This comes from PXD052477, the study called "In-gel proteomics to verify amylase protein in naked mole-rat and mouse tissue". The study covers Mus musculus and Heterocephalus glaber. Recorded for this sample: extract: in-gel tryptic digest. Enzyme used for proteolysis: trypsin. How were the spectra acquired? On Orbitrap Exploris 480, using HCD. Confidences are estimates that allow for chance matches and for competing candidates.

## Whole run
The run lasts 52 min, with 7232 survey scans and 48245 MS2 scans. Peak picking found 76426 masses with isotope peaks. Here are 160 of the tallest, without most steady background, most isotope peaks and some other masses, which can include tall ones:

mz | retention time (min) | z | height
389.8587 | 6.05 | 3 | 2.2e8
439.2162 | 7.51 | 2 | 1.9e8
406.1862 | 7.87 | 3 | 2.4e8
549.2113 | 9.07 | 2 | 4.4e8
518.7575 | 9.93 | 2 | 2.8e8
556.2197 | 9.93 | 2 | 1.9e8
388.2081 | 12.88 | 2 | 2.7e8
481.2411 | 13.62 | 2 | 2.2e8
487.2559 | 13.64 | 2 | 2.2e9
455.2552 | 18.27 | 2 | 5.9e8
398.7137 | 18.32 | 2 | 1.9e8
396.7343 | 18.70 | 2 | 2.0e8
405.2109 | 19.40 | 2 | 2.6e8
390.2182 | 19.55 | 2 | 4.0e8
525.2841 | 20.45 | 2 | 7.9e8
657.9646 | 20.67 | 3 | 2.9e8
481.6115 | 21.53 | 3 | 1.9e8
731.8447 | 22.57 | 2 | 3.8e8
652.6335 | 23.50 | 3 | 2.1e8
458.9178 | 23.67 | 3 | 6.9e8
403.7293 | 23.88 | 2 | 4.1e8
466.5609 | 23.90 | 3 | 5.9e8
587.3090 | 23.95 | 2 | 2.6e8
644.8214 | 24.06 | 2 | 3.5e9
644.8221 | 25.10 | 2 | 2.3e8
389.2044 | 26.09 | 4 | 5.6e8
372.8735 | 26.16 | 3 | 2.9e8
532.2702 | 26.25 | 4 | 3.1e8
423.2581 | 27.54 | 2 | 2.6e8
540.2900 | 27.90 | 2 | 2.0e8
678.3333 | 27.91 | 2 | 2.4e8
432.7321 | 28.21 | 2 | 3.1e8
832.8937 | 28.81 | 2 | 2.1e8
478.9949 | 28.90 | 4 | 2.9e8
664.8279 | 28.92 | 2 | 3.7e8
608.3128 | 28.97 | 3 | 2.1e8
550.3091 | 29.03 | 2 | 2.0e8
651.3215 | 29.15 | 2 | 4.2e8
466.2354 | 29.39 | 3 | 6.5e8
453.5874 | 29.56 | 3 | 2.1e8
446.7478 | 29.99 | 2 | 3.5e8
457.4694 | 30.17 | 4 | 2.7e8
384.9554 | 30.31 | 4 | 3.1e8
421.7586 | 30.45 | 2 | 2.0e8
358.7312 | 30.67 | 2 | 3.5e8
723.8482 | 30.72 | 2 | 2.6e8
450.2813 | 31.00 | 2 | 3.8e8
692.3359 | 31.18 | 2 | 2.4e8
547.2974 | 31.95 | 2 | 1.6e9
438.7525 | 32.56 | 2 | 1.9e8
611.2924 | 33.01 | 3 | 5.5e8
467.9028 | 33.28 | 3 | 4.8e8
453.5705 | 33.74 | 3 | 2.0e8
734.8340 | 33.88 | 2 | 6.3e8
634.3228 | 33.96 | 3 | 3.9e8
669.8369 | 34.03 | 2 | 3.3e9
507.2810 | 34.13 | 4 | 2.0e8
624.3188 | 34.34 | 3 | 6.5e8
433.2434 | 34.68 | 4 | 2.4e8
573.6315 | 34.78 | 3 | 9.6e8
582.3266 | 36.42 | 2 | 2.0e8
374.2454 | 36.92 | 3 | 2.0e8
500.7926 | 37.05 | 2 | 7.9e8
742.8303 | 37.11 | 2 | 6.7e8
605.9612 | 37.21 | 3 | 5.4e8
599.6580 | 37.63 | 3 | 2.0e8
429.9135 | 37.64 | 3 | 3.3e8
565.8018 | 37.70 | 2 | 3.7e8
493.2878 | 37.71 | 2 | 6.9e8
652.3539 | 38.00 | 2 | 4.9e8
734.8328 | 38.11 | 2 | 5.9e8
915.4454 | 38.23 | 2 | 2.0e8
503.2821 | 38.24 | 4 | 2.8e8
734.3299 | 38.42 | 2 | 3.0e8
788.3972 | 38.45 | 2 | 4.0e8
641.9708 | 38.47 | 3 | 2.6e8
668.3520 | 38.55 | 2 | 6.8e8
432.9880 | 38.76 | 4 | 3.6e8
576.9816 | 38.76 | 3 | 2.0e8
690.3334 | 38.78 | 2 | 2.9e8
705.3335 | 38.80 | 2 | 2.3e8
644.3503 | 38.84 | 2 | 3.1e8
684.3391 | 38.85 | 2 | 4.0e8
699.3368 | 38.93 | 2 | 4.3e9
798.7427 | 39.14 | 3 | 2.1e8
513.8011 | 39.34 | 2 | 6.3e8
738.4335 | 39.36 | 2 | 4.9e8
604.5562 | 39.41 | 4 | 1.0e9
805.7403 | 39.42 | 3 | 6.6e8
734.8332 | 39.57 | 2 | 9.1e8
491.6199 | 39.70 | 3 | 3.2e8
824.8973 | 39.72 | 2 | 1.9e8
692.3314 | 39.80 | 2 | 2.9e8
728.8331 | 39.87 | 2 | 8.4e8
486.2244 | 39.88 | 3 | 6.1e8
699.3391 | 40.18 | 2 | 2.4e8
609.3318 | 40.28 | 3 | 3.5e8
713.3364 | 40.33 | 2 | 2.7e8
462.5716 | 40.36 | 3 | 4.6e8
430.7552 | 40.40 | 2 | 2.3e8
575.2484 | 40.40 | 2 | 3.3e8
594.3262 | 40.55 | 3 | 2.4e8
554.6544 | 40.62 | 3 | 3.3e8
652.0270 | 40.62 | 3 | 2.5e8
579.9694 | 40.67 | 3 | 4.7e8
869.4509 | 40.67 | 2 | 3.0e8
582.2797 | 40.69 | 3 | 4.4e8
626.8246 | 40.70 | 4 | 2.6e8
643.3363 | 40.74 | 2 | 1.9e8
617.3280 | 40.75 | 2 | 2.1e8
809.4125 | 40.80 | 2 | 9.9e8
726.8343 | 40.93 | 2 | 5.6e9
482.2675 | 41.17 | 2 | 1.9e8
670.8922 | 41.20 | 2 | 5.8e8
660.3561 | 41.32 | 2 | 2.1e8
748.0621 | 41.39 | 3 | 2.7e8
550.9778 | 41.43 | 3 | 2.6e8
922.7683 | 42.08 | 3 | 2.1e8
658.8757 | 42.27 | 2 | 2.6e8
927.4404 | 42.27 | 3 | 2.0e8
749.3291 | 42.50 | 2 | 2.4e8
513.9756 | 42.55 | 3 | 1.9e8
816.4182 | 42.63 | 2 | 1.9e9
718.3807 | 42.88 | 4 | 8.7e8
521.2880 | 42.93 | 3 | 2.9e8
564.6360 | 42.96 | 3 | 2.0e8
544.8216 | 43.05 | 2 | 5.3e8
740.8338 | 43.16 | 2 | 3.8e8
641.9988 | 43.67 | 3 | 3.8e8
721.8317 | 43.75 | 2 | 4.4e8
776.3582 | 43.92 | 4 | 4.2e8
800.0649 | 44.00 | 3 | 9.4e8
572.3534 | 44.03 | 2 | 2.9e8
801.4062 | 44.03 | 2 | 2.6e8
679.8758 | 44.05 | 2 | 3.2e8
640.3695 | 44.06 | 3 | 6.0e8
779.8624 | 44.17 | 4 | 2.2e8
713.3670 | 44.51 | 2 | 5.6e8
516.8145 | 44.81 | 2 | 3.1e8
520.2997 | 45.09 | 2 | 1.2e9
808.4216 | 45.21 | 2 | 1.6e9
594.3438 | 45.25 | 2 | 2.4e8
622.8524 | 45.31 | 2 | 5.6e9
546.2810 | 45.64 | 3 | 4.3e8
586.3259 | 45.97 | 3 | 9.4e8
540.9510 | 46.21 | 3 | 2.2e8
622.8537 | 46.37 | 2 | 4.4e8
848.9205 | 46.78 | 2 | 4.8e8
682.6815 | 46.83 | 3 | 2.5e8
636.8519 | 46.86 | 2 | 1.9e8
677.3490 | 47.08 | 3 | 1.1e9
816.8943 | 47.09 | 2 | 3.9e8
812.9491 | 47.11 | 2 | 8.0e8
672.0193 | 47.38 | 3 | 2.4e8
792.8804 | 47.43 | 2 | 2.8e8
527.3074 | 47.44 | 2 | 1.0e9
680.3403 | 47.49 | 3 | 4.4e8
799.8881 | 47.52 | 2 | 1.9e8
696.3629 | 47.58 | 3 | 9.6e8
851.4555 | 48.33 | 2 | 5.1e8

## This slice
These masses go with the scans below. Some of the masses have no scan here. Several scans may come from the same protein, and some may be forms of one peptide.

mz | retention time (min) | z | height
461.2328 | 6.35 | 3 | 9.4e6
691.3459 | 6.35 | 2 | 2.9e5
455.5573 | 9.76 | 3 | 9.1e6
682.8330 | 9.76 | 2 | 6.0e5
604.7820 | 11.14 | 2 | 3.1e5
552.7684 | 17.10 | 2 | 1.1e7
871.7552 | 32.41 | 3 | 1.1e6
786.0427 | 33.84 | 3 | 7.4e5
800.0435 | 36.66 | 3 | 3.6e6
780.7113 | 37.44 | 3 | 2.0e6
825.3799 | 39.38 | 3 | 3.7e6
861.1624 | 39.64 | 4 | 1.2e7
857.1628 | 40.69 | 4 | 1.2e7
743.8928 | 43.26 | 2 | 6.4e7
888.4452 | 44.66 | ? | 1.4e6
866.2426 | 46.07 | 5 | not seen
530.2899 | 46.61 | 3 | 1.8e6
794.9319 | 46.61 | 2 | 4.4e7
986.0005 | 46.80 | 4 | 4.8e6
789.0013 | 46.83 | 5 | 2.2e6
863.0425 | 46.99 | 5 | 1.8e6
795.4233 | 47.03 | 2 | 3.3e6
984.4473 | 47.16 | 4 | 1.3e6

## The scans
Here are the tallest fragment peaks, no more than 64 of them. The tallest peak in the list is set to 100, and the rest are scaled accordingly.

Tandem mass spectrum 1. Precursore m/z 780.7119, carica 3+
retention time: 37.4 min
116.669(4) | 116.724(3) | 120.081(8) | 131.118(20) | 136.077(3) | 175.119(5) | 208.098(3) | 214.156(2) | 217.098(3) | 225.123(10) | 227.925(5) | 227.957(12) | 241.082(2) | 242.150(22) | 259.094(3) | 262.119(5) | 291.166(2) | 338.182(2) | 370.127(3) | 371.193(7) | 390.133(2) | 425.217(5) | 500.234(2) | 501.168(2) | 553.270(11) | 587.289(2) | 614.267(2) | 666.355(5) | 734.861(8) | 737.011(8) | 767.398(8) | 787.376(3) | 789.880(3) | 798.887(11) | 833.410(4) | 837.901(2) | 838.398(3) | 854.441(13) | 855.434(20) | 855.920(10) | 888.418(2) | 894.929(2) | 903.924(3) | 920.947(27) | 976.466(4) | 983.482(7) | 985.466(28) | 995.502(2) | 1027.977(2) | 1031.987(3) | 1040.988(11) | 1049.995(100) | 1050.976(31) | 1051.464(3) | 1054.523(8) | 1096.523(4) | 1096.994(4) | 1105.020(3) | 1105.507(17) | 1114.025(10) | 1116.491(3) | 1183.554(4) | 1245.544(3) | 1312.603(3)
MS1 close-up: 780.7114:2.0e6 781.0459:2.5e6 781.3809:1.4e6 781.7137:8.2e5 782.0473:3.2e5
Rank 1: LQEEMLQREEAESTLQSYR
P(correct): 99%
Ion assignments: 136.077: imm(Y) | 175.119: y1 | 214.156: a2 | 225.123: b2-17 | 241.082: internal-EE-18 | 242.150: b2 | 259.094: internal-EE | 338.182: y2 | 371.193: b3 | 390.133: internal-EEM | 425.217: y3 | 500.234: b4 | 553.270: y4 | 666.355: y5 | 734.861: y12^2 | 767.398: y6 | 787.376: b13^2 | 789.880: y13-18^2 | 798.887: y13^2 | 837.901: b14^2 | 838.398: b14^2 M+1 | 854.441: y7 | 855.434: y14^2 | 920.947: y15^2 | 976.466: y16-18^2 | 983.482: y8 | 985.466: y16^2 | 1040.988: y17-18^2 | 1049.995: y17^2 | 1054.523: y9 | 1105.020: y18-18^2 | 1105.507: y18-17^2 | 1114.025: y18^2 | 1183.554: y10 | 1312.603: y11

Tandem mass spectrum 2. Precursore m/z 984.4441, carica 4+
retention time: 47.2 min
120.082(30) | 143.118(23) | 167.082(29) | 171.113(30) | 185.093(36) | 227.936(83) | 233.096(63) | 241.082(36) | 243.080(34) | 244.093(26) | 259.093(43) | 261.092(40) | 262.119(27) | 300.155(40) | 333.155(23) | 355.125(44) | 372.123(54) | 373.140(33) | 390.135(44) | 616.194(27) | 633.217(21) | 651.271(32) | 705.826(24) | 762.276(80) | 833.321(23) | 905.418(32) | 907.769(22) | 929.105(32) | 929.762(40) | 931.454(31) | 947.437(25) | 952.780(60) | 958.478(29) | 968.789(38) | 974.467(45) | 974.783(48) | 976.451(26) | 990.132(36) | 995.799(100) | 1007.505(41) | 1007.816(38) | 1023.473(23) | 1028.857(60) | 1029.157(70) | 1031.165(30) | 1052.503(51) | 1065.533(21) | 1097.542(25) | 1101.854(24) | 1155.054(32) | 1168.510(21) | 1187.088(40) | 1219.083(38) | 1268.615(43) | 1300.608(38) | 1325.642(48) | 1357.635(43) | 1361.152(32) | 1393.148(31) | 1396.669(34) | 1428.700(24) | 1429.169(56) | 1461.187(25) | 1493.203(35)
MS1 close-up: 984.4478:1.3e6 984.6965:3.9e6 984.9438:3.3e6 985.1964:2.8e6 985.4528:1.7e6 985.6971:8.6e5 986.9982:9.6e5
Rank 1: EMEENFAVEAANYQDTIGRLQDEIQNM(ox)KEEM(ox)AR
P(correct): 90%
Ion assignments: 120.082: imm(F) | 143.118: internal-AV-28 | 171.113: internal-AV | 233.096: a2 | 241.082: internal-EE-18 | 243.080: b2-18 | 244.093: internal-EN | 259.093: internal-EE | 261.092: b2 | 262.119: internal-NF | 300.155: internal-AVE | 333.155: internal-NFA | 355.125: internal-EEN-18 | 372.123: b3-18 | 373.140: internal-EEN | 390.135: b3 | 616.194: b5-17 | 633.217: b5 | 651.271: y5 | 705.826: y11^2 | 762.276: b6-18 | 833.321: b7-18 | 905.418: y22^3 | 929.105: y23^3 | 952.780: y24^3 | 976.451: y8-64 | 995.799: y25^3 | 1052.503: y27^3 | 1065.533: y18-64^2 | 1097.542: y18^2 | 1155.054: y19^2 | 1168.510: y9 | 1187.088: y20-64^2 | 1219.083: y20^2 | 1268.615: y21-64^2 | 1300.608: y21^2 | 1325.642: y22-64^2 | 1357.635: y22^2 | 1361.152: y23-64^2 | 1393.148: y23^2 | 1461.187: y25-64^2 | 1493.203: y25^2

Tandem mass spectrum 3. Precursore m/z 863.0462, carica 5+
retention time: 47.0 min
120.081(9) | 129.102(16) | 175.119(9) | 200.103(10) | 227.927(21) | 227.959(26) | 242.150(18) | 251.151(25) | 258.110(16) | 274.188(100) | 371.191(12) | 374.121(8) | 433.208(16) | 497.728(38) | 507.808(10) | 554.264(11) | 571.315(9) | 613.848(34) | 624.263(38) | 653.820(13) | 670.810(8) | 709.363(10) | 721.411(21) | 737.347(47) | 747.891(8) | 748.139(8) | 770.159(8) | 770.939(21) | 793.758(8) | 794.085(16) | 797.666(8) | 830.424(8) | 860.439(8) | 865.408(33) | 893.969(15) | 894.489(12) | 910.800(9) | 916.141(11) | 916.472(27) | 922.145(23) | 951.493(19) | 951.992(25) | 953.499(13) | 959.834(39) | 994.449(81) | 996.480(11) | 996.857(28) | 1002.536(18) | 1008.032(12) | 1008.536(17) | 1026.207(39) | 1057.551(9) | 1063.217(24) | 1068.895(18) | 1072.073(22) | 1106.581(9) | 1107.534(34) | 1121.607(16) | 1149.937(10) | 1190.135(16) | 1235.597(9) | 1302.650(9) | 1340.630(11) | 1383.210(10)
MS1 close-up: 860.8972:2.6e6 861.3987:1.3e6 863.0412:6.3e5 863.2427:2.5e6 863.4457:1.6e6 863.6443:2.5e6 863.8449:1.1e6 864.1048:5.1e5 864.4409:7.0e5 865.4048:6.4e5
Rank 1: LHDEEIQELQAQIQEQHVQIDMDVSKPDLTAALRDVR
P(correct): 90%
Ion assignments: 175.119: y1 | 200.103: internal-QA | 242.150: internal-IQ | 251.151: b2 | 258.110: internal-QE | 274.188: y2 | 371.191: internal-EIQ | 374.121: internal-DEE | 433.208: b7^2 | 497.728: b8^2 | 507.808: y9^2 | 554.264: b9^2 | 613.848: y11^2 | 624.263: b5 | 653.820: b11^2 | 721.411: y13^2 | 737.347: b6 | 770.939: y14^2 | 793.758: y21^3 | 865.408: b7 | 893.969: y16^2 | 922.145: y24^3 | 951.493: y17^2 | 951.992: y17^2 M+1 | 959.834: y25^3 | 994.449: b8 | 1002.536: y26^3 | 1008.032: y18^2 | 1008.536: y18^2 M+1 | 1026.207: y27^3 | 1068.895: y28^3 | 1072.073: y19^2 | 1106.581: y29^3 | 1107.534: b9 | 1121.607: y20^2 | 1190.135: y21^2 | 1235.597: b10

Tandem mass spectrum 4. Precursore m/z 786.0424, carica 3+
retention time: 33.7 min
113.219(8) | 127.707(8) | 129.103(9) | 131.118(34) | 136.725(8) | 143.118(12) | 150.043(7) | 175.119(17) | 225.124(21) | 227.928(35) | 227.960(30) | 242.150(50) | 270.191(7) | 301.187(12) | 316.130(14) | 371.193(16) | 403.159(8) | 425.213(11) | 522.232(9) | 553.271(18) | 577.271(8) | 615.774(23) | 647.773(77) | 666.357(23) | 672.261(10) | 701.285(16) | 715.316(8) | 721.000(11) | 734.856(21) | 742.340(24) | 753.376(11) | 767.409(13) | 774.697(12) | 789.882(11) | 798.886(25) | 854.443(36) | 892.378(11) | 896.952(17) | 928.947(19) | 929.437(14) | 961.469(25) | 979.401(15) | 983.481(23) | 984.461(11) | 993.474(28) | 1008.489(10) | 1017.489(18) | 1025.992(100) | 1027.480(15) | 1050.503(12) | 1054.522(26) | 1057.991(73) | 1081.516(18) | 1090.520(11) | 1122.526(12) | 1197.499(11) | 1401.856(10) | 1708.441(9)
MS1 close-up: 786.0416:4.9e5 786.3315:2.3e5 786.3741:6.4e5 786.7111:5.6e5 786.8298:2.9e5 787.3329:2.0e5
Compared with scan 1, the neutral mass is about 15.99 Da heavier. Recurring here: that scan's y4, y5, y6, y7, y8, y9, y12^2 and y13^2. Shifted by that mass, divided by the ion's charge: scan 1's y15^2 to 928.947, y16^2 to 993.474, y17^2 to 1057.991.
Rank 1: LQEEM(ox)LQREEAESTLQSYR
P(correct): 99%
Ion assignments: 175.119: y1 | 225.124: b2-17 | 242.150: b2 | 371.193: b3 | 425.213: y3 | 553.271: y4 | 666.357: y5 | 734.856: y12^2 | 742.340: b6-18 | 767.409: y6 | 789.882: y13-18^2 | 798.886: y13^2 | 854.443: y7 | 896.952: y15-64^2 | 928.947: y15^2 | 961.469: y16-64^2 | 983.481: y8 | 984.461: y16-18^2 | 993.474: y16^2 | 1025.992: y17-64^2 | 1027.480: b8-17 | 1054.522: y9 | 1057.991: y17^2

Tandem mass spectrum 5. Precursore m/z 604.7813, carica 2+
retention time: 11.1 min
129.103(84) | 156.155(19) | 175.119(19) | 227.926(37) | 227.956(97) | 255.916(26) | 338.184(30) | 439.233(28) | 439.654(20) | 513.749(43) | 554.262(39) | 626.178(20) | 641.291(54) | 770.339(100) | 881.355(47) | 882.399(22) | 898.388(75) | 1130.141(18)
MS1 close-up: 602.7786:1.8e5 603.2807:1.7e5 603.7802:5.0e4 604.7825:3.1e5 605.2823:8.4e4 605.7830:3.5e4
Rank 1: (pyro)-QAKQESSEYR
P(correct): 99%
Ion assignments: 175.119: y1 | 338.184: y2 | 439.233: b4 | 513.749: y8^2 | 554.262: y4 | 641.291: y5 | 770.339: y6 | 881.355: y7-17 | 898.388: y7

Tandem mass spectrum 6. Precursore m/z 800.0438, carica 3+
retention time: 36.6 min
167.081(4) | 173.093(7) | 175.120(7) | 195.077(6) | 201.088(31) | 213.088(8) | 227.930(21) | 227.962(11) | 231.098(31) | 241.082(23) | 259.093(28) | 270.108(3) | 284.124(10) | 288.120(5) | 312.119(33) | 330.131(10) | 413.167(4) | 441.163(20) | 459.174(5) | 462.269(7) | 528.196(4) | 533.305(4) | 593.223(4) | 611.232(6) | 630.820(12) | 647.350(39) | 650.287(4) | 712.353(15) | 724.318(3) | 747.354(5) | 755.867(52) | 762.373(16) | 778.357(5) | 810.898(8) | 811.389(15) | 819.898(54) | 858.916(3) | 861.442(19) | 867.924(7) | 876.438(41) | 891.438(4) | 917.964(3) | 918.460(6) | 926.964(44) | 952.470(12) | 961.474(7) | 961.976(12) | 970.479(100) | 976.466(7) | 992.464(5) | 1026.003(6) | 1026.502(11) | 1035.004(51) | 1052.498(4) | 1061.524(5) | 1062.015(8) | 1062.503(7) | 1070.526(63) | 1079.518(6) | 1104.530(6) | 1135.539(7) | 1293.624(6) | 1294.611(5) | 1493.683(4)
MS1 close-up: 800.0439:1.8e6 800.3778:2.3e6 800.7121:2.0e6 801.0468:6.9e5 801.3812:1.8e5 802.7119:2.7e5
Rank 1: EEAESTLQSYRQDVDNASLSR
P(correct): 99%
Ion assignments: 173.093: internal-EA-28 | 175.120: y1 | 201.088: internal-EA | 231.098: a2 | 241.082: b2-18 | 259.093: b2 | 270.108: internal-AES-18 | 288.120: internal-AES | 312.119: b3-18 | 330.131: b3 | 441.163: b4-18 | 459.174: b4 | 462.269: y4 | 528.196: b5-18 | 533.305: y5 | 630.820: y11^2 | 647.350: y6 | 712.353: y12^2 | 747.354: y13-17^2 | 755.867: y13^2 | 762.373: y7 | 810.898: y14-18^2 | 811.389: y14-17^2 | 819.898: y14^2 | 861.442: y8 | 867.924: y15-17^2 | 876.438: y15^2 | 917.964: y16-18^2 | 918.460: y16-18^2 M+1 | 926.964: y16^2 | 961.474: y17-18^2 | 961.976: y17-18^2 M+1 | 970.479: y17^2 | 976.466: y9 | 1026.003: y18-18^2 | 1026.502: y18-18^2 M+1 | 1035.004: y18^2 | 1061.524: y19-18^2 | 1062.015: y19-17^2 | 1070.526: y19^2 | 1104.530: y10

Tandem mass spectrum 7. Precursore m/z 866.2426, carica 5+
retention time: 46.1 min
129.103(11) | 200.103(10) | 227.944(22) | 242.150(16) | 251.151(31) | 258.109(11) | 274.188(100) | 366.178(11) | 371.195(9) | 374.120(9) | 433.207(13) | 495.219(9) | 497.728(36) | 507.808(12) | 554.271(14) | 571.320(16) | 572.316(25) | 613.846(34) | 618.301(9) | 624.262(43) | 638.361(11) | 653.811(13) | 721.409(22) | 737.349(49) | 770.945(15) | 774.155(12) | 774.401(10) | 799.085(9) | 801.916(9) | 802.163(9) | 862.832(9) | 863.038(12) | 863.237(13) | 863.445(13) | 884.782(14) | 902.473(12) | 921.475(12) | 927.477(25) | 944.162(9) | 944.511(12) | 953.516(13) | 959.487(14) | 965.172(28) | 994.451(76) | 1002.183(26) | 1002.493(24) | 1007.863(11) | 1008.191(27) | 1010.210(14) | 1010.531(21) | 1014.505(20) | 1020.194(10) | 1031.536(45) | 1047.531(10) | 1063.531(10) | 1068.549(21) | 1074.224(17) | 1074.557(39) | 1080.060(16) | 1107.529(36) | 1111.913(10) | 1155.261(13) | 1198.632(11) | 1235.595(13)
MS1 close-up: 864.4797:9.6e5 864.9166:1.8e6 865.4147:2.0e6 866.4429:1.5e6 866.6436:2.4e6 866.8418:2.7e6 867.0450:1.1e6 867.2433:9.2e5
Relative to scan 3, the neutral mass is about 15.98 Da heavier. Recurring here: scan 3's b9^2, b10, b11^2, y2, y9^2, y11^2, y13^2 and y14^2. Shifted by that mass, divided by the ion's charge: scan 3's y17^2 to 959.487, y19^2 to 1080.060, y21^3 to 799.085, y24^3 to 927.477, y25^3 to 965.172.
Rank 1: LHDEEIQELQAQIQEQHVQIDM(ox)DVSKPDLTAALRDVR
P(correct): 99%
Ion assignments: 200.103: internal-QA | 242.150: internal-IQ | 251.151: b2 | 258.109: internal-QE | 274.188: y2 | 366.178: b3 | 371.195: internal-EIQ | 374.120: internal-DEE | 433.207: b7^2 | 495.219: b4 | 497.728: b8^2 | 507.808: y9^2 | 554.271: b9^2 | 613.846: y11^2 | 618.301: b10^2 | 624.262: b5 | 653.811: b11^2 | 721.409: y13^2 | 737.349: b6 | 770.945: y14^2 | 799.085: y21^3 | 862.832: parent-17^5 | 863.038: parent-17^5 M+1 | 863.237: parent-17^5 M+2 | 863.445: parent-17^5 M+3 | 884.782: y23^3 | 927.477: y24^3 | 959.487: y17^2 | 965.172: y25^3 | 994.451: b8 | 1007.863: y26^3 | 1008.191: y26^3 M+1 | 1031.536: y27^3 | 1074.224: y28^3 | 1074.557: y28^3 M+1 | 1080.060: y19^2 | 1107.529: b9 | 1111.913: y29^3 | 1235.595: b10

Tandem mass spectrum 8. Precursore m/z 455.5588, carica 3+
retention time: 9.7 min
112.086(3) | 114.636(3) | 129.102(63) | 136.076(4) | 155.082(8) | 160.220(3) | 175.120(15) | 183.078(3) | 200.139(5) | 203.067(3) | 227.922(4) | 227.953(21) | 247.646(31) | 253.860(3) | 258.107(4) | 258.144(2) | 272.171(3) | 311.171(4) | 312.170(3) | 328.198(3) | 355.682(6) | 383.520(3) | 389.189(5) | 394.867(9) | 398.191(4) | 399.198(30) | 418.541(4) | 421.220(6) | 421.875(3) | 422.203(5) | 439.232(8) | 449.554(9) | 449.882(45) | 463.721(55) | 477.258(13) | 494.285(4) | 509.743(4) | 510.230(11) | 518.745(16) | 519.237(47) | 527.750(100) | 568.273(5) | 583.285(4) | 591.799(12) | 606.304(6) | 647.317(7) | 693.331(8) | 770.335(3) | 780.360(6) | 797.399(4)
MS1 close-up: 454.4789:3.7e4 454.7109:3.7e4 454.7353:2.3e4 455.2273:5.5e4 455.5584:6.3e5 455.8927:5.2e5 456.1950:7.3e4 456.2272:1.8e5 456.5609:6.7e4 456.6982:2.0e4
Compared with scan 5, this peptide measures about 156.11 Da heavier. Recurring here: scan 5's b4 and y1. Shifted by that mass, divided by the ion's charge: that scan's y2 to 494.285 (y3 here), y5 to 797.399 (y6 here), y8^2 to 591.799 (y9^2 here).
Rank 1: (pyro)-QAKQESSEYRR
P(correct): 99%
Ion assignments: 112.086: imm(R-17) | 136.076: imm(Y) | 155.082: a2 | 175.120: y1 | 183.078: b2 | 200.139: internal-AK | 247.646: y3^2 | 258.107: internal-QE | 311.171: b3 | 312.170: y4^2 | 328.198: internal-AKQ | 355.682: y5^2 | 394.867: y9^3 | 399.198: y6^2 | 421.220: b4-18 | 422.203: b4-17 | 439.232: b4 | 449.554: parent-18^3 | 449.882: parent-17^3 | 463.721: y7^2 | 477.258: y3-17 | 494.285: y3 | 518.745: y8-18^2 | 519.237: y8-17^2 | 527.750: y8^2 | 568.273: b5 | 583.285: y9-17^2 | 591.799: y9^2 | 606.304: y4-17 | 693.331: y5-17 | 780.360: y6-17 | 797.399: y6

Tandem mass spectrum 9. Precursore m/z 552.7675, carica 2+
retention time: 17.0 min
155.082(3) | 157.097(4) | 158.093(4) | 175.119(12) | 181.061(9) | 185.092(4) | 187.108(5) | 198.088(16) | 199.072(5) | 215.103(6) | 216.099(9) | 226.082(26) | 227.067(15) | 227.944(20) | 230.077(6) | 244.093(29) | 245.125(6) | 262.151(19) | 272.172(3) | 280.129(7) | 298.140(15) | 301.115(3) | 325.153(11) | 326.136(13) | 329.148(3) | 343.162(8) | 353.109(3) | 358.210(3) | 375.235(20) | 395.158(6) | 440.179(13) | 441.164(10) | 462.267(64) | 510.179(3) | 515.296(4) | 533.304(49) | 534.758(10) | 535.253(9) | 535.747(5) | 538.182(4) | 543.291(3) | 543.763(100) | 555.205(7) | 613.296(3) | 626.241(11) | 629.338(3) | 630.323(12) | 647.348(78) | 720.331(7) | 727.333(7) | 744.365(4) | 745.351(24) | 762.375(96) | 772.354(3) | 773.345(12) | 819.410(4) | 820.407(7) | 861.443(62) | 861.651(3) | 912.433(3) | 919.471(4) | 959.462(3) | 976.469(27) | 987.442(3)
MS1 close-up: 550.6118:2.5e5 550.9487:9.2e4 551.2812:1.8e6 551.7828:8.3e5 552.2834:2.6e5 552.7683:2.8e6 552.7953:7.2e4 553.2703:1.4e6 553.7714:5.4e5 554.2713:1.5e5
Relative to scan 6, this peptide measures about 1293.59 Da lighter. Recurring here: scan 6's y1, y4, y5, y6, y7, y8 and y9.
Rank 1: QDVDNASLSR
P(correct): 99%
Ion assignments: 158.093: y1-17 | 175.119: y1 | 187.108: internal-DV-28 | 215.103: internal-DV | 216.099: a2 | 226.082: b2-18 | 227.067: b2-17 | 230.077: internal-DN | 244.093: b2 | 245.125: y2-17 | 262.151: y2 | 301.115: internal-DNA | 325.153: b3-18 | 326.136: b3-17 | 329.148: internal-VDN | 343.162: b3 | 358.210: y3-17 | 375.235: y3 | 440.179: b4-18 | 441.164: b4-17 | 462.267: y4 | 515.296: y5-18 | 533.304: y5 | 543.763: parent-18^2 | 555.205: b5-17 | 626.241: b6-17 | 629.338: y6-18 | 630.323: y6-17 | 647.348: y6 | 744.365: y7-18 | 745.351: y7-17 | 762.375: y7 | 861.443: y8 | 976.469: y9

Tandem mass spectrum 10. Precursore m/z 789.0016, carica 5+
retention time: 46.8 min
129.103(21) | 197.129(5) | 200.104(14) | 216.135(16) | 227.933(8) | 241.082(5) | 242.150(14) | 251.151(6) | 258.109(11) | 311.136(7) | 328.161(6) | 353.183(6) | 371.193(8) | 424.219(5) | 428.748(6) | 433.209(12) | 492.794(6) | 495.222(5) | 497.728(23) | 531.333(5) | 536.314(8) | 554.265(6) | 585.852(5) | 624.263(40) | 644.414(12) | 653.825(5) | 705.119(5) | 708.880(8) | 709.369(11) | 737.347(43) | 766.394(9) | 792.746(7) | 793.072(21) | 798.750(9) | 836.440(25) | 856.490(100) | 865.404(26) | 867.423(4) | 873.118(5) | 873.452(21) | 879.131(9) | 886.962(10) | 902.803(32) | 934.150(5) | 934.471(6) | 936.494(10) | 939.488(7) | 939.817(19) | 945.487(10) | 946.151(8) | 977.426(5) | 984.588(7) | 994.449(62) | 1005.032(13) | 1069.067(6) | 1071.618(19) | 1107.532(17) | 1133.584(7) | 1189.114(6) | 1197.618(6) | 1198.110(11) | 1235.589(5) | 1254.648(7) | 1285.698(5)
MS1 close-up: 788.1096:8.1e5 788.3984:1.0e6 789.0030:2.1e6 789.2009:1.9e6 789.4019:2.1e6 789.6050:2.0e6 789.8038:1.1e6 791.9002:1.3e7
Compared with scan 3, the neutral mass is about 370.22 Da lighter. The peaks in common include scan 3's b7, b7^2, b8, b8^2, b9, b9^2, b10 and b11^2. Moved by the same mass, divided by the ion's charge: that scan's y17^2 to 766.394 (y14^2 here), y19^2 to 886.962 (y16^2 here), y20^2 to 936.494 (y17^2 here), y21^2 to 1005.032 (y18^2 here), y24^3 to 798.750 (y21^3 here).
Rank 1: LHDEEIQELQAQIQEQHVQIDMDVSKPDLTAALR
P(correct): 99%
Ion assignments: 200.104: internal-QA | 216.135: internal-SK | 242.150: internal-IQ | 251.151: b2 | 258.109: internal-QE | 328.161: internal-QAQ | 353.183: internal-EIQ-18 | 371.193: internal-EIQ | 428.748: y8^2 | 433.209: b7^2 | 492.794: y9^2 | 495.222: b4 | 497.728: b8^2 | 531.333: y5 | 536.314: y10^2 | 554.265: b9^2 | 585.852: y11^2 | 624.263: b5 | 644.414: y6 | 653.825: b11^2 | 708.880: y13^2 | 737.347: b6 | 766.394: y14^2 | 798.750: y21^3 | 836.440: y22^3 | 856.490: y8 | 865.404: b7 | 879.131: y23^3 | 886.962: y16^2 | 902.803: y24^3 | 936.494: y17^2 | 945.487: y25^3 | 977.426: b8-17 | 984.588: y9 | 994.449: b8 | 1005.032: y18^2 | 1069.067: y19^2 | 1071.618: y10 | 1107.532: b9 | 1133.584: y20^2 | 1189.114: y21-17^2 | 1197.618: y21^2 | 1198.110: y21^2 M+1 | 1235.589: b10 | 1285.698: y12

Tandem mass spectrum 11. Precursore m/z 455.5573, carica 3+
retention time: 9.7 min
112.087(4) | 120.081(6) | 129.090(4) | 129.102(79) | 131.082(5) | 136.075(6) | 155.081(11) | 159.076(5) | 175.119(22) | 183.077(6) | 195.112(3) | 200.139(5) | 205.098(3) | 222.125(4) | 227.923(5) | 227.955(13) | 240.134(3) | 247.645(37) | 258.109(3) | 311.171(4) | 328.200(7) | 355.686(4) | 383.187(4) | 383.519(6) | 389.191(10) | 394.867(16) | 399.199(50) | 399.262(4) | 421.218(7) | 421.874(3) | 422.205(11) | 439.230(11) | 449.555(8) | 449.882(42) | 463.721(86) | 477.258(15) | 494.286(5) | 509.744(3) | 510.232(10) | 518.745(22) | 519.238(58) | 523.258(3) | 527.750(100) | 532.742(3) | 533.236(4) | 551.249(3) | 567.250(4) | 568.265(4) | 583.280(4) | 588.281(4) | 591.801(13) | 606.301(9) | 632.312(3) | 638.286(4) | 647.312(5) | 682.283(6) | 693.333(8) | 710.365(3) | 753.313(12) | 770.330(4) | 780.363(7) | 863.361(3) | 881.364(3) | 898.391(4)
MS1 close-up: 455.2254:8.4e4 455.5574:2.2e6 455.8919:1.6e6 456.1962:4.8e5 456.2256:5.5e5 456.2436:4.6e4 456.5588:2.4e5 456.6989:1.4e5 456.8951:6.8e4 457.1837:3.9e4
Same precursor as scan 8 and at about the same time. Recurring here: that scan's y3, y3^2, y5^2, y6^2, y7^2, y8^2, y9^2 and y9^3.
Rank 1: (pyro)-QAKQESSEYRR
P(correct): 99%
Ion assignments: 112.087: imm(R-17) | 136.075: imm(Y) | 155.081: a2 | 175.119: y1 | 183.077: b2 | 200.139: internal-AK | 247.645: y3^2 | 258.109: internal-QE | 311.171: b3 | 328.200: internal-AKQ | 355.686: y5^2 | 394.867: y9^3 | 399.199: y6^2 | 421.218: b4-18 | 422.205: b4-17 | 439.230: b4 | 449.555: parent-18^3 | 449.882: parent-17^3 | 463.721: y7^2 | 477.258: y3-17 | 494.286: y3 | 518.745: y8-18^2 | 519.238: y8-17^2 | 527.750: y8^2 | 551.249: b5-17 | 568.265: b5 | 583.280: y9-17^2 | 591.801: y9^2 | 606.301: y4-17 | 638.286: b6-17 | 693.333: y5-17 | 710.365: y5 | 780.363: y6-17

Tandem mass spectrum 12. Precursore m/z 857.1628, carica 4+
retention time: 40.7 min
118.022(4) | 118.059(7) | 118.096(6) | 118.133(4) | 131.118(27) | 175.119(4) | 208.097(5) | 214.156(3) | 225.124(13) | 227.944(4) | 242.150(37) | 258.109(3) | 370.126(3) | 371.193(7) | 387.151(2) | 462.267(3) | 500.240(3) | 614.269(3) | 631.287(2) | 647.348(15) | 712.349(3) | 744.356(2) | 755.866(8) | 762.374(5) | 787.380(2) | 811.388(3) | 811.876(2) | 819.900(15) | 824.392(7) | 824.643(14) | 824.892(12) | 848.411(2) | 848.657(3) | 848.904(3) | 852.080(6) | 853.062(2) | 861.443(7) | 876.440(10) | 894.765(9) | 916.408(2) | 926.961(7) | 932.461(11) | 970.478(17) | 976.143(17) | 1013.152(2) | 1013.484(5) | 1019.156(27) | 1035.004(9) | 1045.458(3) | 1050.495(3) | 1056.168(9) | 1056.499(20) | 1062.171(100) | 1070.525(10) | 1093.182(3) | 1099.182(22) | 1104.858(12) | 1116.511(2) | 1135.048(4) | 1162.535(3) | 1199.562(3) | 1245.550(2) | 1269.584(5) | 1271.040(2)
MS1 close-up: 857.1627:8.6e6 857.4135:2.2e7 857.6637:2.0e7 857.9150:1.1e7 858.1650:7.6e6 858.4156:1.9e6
Compared with scan 6, the neutral mass is about 1027.51 Da heavier. Shared peaks include scan 6's y12^2, y13^2, y14^2, y15^2, y16^2, y17^2, y18^2 and y19^2.
Rank 1: LQEEMLQREEAESTLQSYRQDVDNASLSR
P(correct): 99%
Ion assignments: 175.119: y1 | 214.156: a2 | 225.124: b2-17 | 242.150: b2 | 258.109: internal-QE | 371.193: b3 | 387.151: internal-QEE | 462.267: y4 | 500.240: b4 | 631.287: b5 | 647.348: y6 | 712.349: y12^2 | 744.356: b6 | 755.866: y13^2 | 762.374: y7 | 811.388: y14-17^2 | 819.900: y14^2 | 852.080: y22^3 | 861.443: y8 | 876.440: y15^2 | 894.765: y23^3 | 926.961: y16^2 | 932.461: y24^3 | 970.478: y17^2 | 976.143: y25^3 | 1019.156: y26^3 | 1035.004: y18^2 | 1062.171: y27^3 | 1070.525: y19^2 | 1104.858: y28^3 | 1135.048: y20^2 | 1199.562: y21^2 | 1269.584: b10-17

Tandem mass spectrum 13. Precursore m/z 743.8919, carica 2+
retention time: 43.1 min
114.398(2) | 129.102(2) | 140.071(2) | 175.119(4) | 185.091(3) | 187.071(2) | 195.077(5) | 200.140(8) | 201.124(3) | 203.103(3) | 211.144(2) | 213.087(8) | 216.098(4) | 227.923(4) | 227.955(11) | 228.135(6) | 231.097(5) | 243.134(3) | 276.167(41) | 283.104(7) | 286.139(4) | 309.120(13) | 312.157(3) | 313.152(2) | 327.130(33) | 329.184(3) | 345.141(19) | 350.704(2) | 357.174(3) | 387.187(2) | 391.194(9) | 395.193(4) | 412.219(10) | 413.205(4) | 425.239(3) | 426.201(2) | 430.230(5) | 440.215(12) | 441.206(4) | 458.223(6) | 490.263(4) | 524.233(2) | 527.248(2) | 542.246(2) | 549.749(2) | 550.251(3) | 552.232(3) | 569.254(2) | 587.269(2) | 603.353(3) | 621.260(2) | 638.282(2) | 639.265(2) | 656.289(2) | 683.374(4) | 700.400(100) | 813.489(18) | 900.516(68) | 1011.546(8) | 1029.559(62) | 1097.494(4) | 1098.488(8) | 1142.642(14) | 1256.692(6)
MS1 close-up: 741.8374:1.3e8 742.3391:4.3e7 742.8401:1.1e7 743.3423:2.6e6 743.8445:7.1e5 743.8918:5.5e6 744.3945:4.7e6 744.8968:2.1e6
Rank 1: ETNLESLPLVDTR
P(correct): 99%
Ion assignments: 175.119: y1 | 200.140: internal-NL-28 | 201.124: internal-SL | 203.103: a2 | 211.144: internal-LP | 213.087: b2-18 | 216.098: internal-TN | 228.135: internal-NL | 231.097: b2 | 243.134: internal-LE | 276.167: y2 | 327.130: b3-18 | 329.184: internal-TNL | 345.141: b3 | 350.704: y6^2 | 391.194: y3 | 425.239: internal-PLVD | 430.230: a4 | 440.215: b4-18 | 458.223: b4 | 490.263: y4 | 569.254: b5-18 | 587.269: b5 | 603.353: y5 | 656.289: b6-18 | 683.374: y6-17 | 700.400: y6 | 813.489: y7 | 900.516: y8 | 1011.546: y9-18 | 1029.559: y9 | 1142.642: y10 | 1256.692: y11

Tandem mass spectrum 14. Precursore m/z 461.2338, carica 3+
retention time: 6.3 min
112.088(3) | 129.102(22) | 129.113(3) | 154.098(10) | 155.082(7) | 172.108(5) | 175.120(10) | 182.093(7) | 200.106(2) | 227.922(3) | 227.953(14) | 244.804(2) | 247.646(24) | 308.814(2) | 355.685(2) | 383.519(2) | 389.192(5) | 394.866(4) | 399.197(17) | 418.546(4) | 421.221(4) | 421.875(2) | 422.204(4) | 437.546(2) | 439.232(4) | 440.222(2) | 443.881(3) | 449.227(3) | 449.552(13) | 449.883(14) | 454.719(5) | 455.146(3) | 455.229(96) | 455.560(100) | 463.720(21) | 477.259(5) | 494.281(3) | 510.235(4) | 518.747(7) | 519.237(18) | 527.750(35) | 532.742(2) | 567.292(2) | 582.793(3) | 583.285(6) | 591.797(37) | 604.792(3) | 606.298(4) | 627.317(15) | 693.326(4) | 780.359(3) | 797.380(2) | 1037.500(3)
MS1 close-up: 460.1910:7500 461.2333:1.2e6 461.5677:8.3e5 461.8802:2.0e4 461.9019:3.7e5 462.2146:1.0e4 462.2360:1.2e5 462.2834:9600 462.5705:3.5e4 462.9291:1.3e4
Against scan 8, the neutral mass is about 17.02 Da heavier. The peaks in common include scan 8's y3^2, y5^2, y6, y6^2, y7^2, y8^2, y9^2 and y9^3. Shifted by that mass: that scan's b2 to 200.106.
Rank 1: QAKQESSEYRR
P(correct): 99%
Ion assignments: 112.088: imm(R-17) | 129.113: imm(R) | 172.108: a2 | 175.120: y1 | 182.093: b2-18 | 200.106: b2 | 247.646: y3^2 | 355.685: y5^2 | 394.866: y9^3 | 399.197: y6^2 | 418.546: y10^3 | 439.232: b4-17 | 454.719: y7-18^2 | 455.229: parent-18^3 | 455.560: parent-17^3 | 463.720: y7^2 | 477.259: y3-17 | 494.281: y3 | 518.747: y8-18^2 | 519.237: y8-17^2 | 527.750: y8^2 | 567.292: b5-18 | 582.793: y9-18^2 | 583.285: y9-17^2 | 591.797: y9^2 | 606.298: y4-17 | 627.317: y10^2 | 693.326: y5-17 | 780.359: y6-17 | 797.380: y6

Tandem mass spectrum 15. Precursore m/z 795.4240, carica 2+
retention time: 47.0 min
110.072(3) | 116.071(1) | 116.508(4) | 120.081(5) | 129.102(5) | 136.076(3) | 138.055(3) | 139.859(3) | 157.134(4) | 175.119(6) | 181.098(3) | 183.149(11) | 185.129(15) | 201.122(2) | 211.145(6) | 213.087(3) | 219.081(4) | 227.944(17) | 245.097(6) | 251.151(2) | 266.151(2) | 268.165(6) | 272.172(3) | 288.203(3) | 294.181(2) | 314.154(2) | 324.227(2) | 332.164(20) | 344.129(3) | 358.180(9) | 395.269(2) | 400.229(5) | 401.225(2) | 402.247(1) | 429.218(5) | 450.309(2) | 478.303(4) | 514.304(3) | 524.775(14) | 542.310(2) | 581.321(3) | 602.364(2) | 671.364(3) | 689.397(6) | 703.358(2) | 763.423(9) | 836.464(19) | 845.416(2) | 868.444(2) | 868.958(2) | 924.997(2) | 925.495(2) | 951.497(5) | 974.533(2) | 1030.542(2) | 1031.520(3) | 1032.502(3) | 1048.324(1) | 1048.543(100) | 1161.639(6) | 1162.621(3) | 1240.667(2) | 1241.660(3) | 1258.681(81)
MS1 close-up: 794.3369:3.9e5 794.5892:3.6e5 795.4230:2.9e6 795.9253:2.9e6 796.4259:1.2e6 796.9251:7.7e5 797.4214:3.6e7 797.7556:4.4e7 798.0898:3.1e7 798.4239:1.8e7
Rank 1: IAM(ox)PLPN(deam)FSSLNLR
P(correct): 99%
Ion assignments: 120.081: imm(F) | 157.134: a2 | 175.119: y1 | 183.149: internal-PL-28 | 185.129: b2 | 201.122: internal-SL | 211.145: internal-PL | 213.087: internal-PN(deam) | 219.081: internal-AM(ox) | 245.097: internal-M(ox)P | 268.165: b3-64 | 288.203: y2 | 314.154: b3-18 | 332.164: b3 | 358.180: internal-M(ox)PL | 401.225: a4 | 402.247: y3 | 429.218: b4 | 478.303: b5-64 | 524.775: y9^2 | 581.321: y10^2 | 602.364: y5 | 671.364: y12-64^2 | 689.397: y6 | 703.358: y12^2 | 763.423: parent-64^2 | 836.464: y7 | 951.497: y8 | 1030.542: y9-18 | 1031.520: y9-17 | 1048.543: y9 | 1161.639: y10 | 1240.667: y11-18 | 1241.660: y11-17 | 1258.681: y11

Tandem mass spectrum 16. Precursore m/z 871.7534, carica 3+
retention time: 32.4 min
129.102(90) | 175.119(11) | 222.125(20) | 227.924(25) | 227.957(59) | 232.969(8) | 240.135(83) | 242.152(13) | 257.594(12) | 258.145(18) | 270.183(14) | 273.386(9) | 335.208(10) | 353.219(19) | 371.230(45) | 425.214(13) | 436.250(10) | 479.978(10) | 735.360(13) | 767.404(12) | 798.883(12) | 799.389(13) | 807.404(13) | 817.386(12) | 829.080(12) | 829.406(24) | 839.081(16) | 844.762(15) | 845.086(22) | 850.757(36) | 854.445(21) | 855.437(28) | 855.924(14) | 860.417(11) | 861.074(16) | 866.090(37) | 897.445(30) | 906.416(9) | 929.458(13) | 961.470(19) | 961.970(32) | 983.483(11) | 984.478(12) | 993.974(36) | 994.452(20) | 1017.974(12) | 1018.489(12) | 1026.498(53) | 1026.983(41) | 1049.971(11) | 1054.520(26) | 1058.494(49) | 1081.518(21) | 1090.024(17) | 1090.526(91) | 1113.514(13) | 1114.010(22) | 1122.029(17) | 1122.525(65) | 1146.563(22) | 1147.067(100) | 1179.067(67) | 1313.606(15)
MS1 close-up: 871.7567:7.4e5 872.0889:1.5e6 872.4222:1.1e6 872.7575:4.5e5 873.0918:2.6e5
Relative to scan 4, this peptide measures about 257.13 Da heavier. The peaks in common include that scan's y1, y3, y6, y7, y8, y9 and y13^2. Moved by the same mass, divided by the ion's charge: scan 4's y16^2 to 1122.029 (y18^2 here).
Rank 1: EKLQEEM(ox)LQREEAESTLQSYR
P(correct): 99%
Ion assignments: 175.119: y1 | 240.135: b2-18 | 258.145: b2 | 353.219: b3-18 | 371.230: b3 | 425.214: y3 | 767.404: y6 | 798.883: y13^2 | 799.389: y13^2 M+1 | 854.445: y7 | 855.437: y14^2 | 866.090: parent-17^3 | 983.483: y8 | 984.478: y16-18^2 | 1054.520: y9 | 1090.024: y18-64^2 | 1113.514: y18-17^2 | 1114.010: y18-17^2 M+1 | 1122.029: y18^2

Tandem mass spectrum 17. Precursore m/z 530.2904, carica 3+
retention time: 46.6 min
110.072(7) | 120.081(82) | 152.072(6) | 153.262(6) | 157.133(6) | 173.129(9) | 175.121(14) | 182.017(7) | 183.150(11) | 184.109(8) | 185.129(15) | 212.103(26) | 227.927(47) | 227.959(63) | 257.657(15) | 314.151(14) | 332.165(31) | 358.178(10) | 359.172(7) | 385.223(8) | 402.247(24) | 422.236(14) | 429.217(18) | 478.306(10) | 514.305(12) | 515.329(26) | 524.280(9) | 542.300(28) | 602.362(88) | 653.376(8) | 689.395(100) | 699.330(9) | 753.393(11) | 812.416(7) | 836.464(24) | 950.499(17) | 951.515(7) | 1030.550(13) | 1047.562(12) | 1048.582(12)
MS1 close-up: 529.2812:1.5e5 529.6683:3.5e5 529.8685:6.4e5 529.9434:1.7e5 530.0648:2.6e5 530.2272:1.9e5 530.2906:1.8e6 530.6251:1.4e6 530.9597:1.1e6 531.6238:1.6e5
Relative to scan 15, the neutral mass is about 0.98 Da lighter. Shared peaks include scan 15's b2, b3, b4, y1, y3, y5, y6 and y7. Moved by the same mass, divided by the ion's charge: that scan's y8 to 950.499, y9 to 1047.562, y9^2 to 524.280.
Rank 1: IAM(ox)PLPNFSSLNLR
P(correct): 99%
Ion assignments: 120.081: imm(F) | 157.133: a2 | 175.121: y1 | 184.109: internal-PN-28 | 185.129: b2 | 212.103: internal-PN | 314.151: b3-18 | 332.165: b3 | 358.178: internal-M(ox)PL | 359.172: internal-PNF | 385.223: y3-17 | 402.247: y3 | 429.217: b4 | 478.306: b5-64 | 514.305: a5 | 515.329: y4 | 524.280: y9^2 | 542.300: b5 | 602.362: y5 | 689.395: y6 | 753.393: b7 | 836.464: y7 | 950.499: y8 | 1047.562: y9

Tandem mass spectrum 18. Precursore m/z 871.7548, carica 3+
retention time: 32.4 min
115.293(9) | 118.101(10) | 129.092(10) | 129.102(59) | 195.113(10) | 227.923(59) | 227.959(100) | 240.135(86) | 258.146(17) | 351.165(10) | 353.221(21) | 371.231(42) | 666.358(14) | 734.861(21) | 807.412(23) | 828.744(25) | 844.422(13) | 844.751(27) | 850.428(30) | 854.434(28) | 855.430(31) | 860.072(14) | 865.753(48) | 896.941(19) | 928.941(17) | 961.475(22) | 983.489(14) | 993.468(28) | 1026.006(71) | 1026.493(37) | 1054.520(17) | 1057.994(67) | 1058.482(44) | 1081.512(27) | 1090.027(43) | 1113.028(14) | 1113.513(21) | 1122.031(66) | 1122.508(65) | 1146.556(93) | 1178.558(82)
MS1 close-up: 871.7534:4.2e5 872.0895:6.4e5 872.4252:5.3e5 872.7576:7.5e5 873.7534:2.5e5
The same precursor as scan 16 and at about the same time. The peaks in common include that scan's b2, b3, y7, y8, y9, y14^2 and y18^2.
Rank 1: EKLQEEM(ox)LQREEAESTLQSYR
P(correct): 99%
Ion assignments: 240.135: b2-18 | 258.146: b2 | 353.221: b3-18 | 371.231: b3 | 666.358: y5 | 734.861: y12^2 | 828.744: y20^3 | 850.428: parent-64^3 | 854.434: y7 | 855.430: y14^2 | 865.753: parent-18^3 | 928.941: y15^2 | 961.475: y16-64^2 | 983.489: y8 | 993.468: y16^2 | 1054.520: y9 | 1057.994: y17^2 | 1090.027: y18-64^2 | 1113.028: y18-18^2 | 1113.513: y18-17^2 | 1122.031: y18^2 | 1146.556: y19-64^2 | 1178.558: y19^2

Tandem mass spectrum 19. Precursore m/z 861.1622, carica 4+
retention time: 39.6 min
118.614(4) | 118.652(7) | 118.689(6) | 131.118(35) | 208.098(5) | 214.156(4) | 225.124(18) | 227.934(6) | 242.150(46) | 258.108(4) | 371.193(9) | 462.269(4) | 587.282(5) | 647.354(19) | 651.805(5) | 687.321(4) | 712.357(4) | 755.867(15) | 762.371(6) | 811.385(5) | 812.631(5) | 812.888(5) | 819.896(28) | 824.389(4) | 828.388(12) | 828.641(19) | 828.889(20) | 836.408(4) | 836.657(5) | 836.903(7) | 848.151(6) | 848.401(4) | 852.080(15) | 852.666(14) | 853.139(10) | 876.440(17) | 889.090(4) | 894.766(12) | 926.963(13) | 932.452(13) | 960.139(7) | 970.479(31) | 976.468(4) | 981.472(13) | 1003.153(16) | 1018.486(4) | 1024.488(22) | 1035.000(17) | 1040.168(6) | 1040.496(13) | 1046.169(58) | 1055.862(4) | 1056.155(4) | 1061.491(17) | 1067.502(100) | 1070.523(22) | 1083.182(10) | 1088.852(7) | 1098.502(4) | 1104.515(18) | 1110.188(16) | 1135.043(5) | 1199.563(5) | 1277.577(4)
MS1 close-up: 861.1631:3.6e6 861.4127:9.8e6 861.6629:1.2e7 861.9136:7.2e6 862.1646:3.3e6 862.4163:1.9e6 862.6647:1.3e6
Compared with scan 12, the neutral mass is about 16.00 Da heavier. The peaks in common include that scan's y17^2, y18^2, y19^2, y20^2, y21^2, y22^3, y23^3 and y24^3. Moved by the same mass, divided by the ion's charge: that scan's y25^3 to 981.472, y26^3 to 1024.488, y27^3 to 1067.502, y28^3 to 1110.188.
Rank 1: LQEEM(ox)LQREEAESTLQSYRQDVDNASLSR
P(correct): 99%
Ion assignments: 214.156: a2 | 225.124: b2-17 | 242.150: b2 | 258.108: internal-QE | 371.193: b3 | 462.269: y4 | 587.282: b9^2 | 647.354: y6 | 651.805: b10^2 | 687.321: b11^2 | 712.357: y12^2 | 755.867: y13^2 | 762.371: y7 | 811.385: y14-17^2 | 819.896: y14^2 | 852.080: y22^3 | 876.440: y15^2 | 894.766: y23^3 | 926.963: y16^2 | 932.452: y24^3 | 970.479: y17^2 | 976.468: y9 | 981.472: y25^3 | 1024.488: y26^3 | 1035.000: y18^2 | 1067.502: y27^3 | 1070.523: y19^2 | 1104.515: y10 | 1110.188: y28^3 | 1135.043: y20^2 | 1199.563: y21^2

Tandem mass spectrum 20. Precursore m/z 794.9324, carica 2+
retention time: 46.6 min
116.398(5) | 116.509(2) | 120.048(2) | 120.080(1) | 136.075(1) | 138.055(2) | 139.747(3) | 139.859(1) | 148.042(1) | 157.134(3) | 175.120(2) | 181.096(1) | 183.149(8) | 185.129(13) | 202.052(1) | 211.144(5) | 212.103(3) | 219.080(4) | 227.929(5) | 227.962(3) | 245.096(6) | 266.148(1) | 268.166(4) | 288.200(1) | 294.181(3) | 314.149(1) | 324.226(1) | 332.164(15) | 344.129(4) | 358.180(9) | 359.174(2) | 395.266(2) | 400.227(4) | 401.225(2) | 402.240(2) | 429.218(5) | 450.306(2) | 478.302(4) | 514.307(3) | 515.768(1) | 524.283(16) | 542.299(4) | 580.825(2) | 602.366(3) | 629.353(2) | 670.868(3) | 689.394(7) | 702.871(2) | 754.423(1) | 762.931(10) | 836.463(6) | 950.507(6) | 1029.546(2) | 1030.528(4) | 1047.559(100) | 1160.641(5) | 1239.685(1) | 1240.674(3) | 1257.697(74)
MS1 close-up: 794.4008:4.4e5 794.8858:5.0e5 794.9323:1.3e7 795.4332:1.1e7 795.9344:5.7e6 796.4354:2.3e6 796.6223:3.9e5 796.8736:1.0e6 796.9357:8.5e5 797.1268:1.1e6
The same neutral mass as scan 17, in a different charge state and at about the same time. Shared peaks include scan 17's b5, y1, y5, y6, y7, y8, y9 and y9^2.
Rank 1: IAM(ox)PLPNFSSLNLR
P(correct): 99%
Ion assignments: 120.080: imm(F) | 157.134: a2 | 175.120: y1 | 183.149: internal-PL-28 | 185.129: b2 | 211.144: internal-PL | 212.103: internal-PN | 219.080: internal-AM(ox) | 245.096: internal-M(ox)P | 268.166: b3-64 | 288.200: y2 | 314.149: b3-18 | 332.164: b3 | 358.180: internal-M(ox)PL | 359.174: internal-PNF | 401.225: a4 | 429.218: b4 | 478.302: b5-64 | 514.307: a5 | 515.768: y9-17^2 | 524.283: y9^2 | 542.299: b5 | 580.825: y10^2 | 602.366: y5 | 629.353: y11^2 | 670.868: y12-64^2 | 689.394: y6 | 702.871: y12^2 | 762.931: parent-64^2 | 836.463: y7 | 950.507: y8 | 1029.546: y9-18 | 1030.528: y9-17 | 1047.559: y9 | 1160.641: y10 | 1239.685: y11-18 | 1240.674: y11-17 | 1257.697: y11

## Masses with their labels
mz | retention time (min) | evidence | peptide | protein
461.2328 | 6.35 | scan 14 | QAKQESSEYRR | Vim
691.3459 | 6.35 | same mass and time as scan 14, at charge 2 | QAKQESSEYRR | Vim
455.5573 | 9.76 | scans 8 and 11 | (pyro)-QAKQESSEYRR | Vim
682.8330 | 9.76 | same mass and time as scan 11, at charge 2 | (pyro)-QAKQESSEYRR | Vim
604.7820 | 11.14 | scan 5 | (pyro)-QAKQESSEYR | Vim
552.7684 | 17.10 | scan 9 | QDVDNASLSR | Vim
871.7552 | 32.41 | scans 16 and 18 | EKLQEEM(ox)LQREEAESTLQSYR | Vim
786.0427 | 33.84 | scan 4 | LQEEM(ox)LQREEAESTLQSYR | Vim
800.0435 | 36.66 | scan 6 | EEAESTLQSYRQDVDNASLSR | Vim
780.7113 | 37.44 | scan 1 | LQEEMLQREEAESTLQSYR | Vim
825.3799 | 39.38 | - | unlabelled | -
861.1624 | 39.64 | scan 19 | LQEEM(ox)LQREEAESTLQSYRQDVDNASLSR | Vim
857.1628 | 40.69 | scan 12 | LQEEMLQREEAESTLQSYRQDVDNASLSR | Vim
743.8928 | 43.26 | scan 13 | ETNLESLPLVDTR | Vim
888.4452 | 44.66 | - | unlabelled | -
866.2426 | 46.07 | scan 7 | LHDEEIQELQAQIQEQHVQIDM(ox)DVSKPDLTAALRDVR | Vim
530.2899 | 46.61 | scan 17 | IAM(ox)PLPNFSSLNLR | Vim
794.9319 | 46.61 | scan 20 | IAM(ox)PLPNFSSLNLR | Vim
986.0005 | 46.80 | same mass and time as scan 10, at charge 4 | LHDEEIQELQAQIQEQHVQIDMDVSKPDLTAALR | Vim
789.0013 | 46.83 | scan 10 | LHDEEIQELQAQIQEQHVQIDMDVSKPDLTAALR | Vim
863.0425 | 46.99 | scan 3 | LHDEEIQELQAQIQEQHVQIDMDVSKPDLTAALRDVR | Vim
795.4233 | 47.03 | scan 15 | IAM(ox)PLPN(deam)FSSLNLR | Vim
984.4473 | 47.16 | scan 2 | EMEENFAVEAANYQDTIGRLQDEIQNM(ox)KEEM(ox)AR | Vim

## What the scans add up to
- Scans 1, 2, 3, 4, 5, 6, 7, 8, 9, 10, 11, 12, 13, 14, 15, 16, 17, 18, 19 and 20: 12 peptides of Vimentin (Vim, E3VX82, Heterocephalus glaber). These scans cover residues 187-217, 237-273, 311-321, 346-378 and 411-437 of its 466 residues.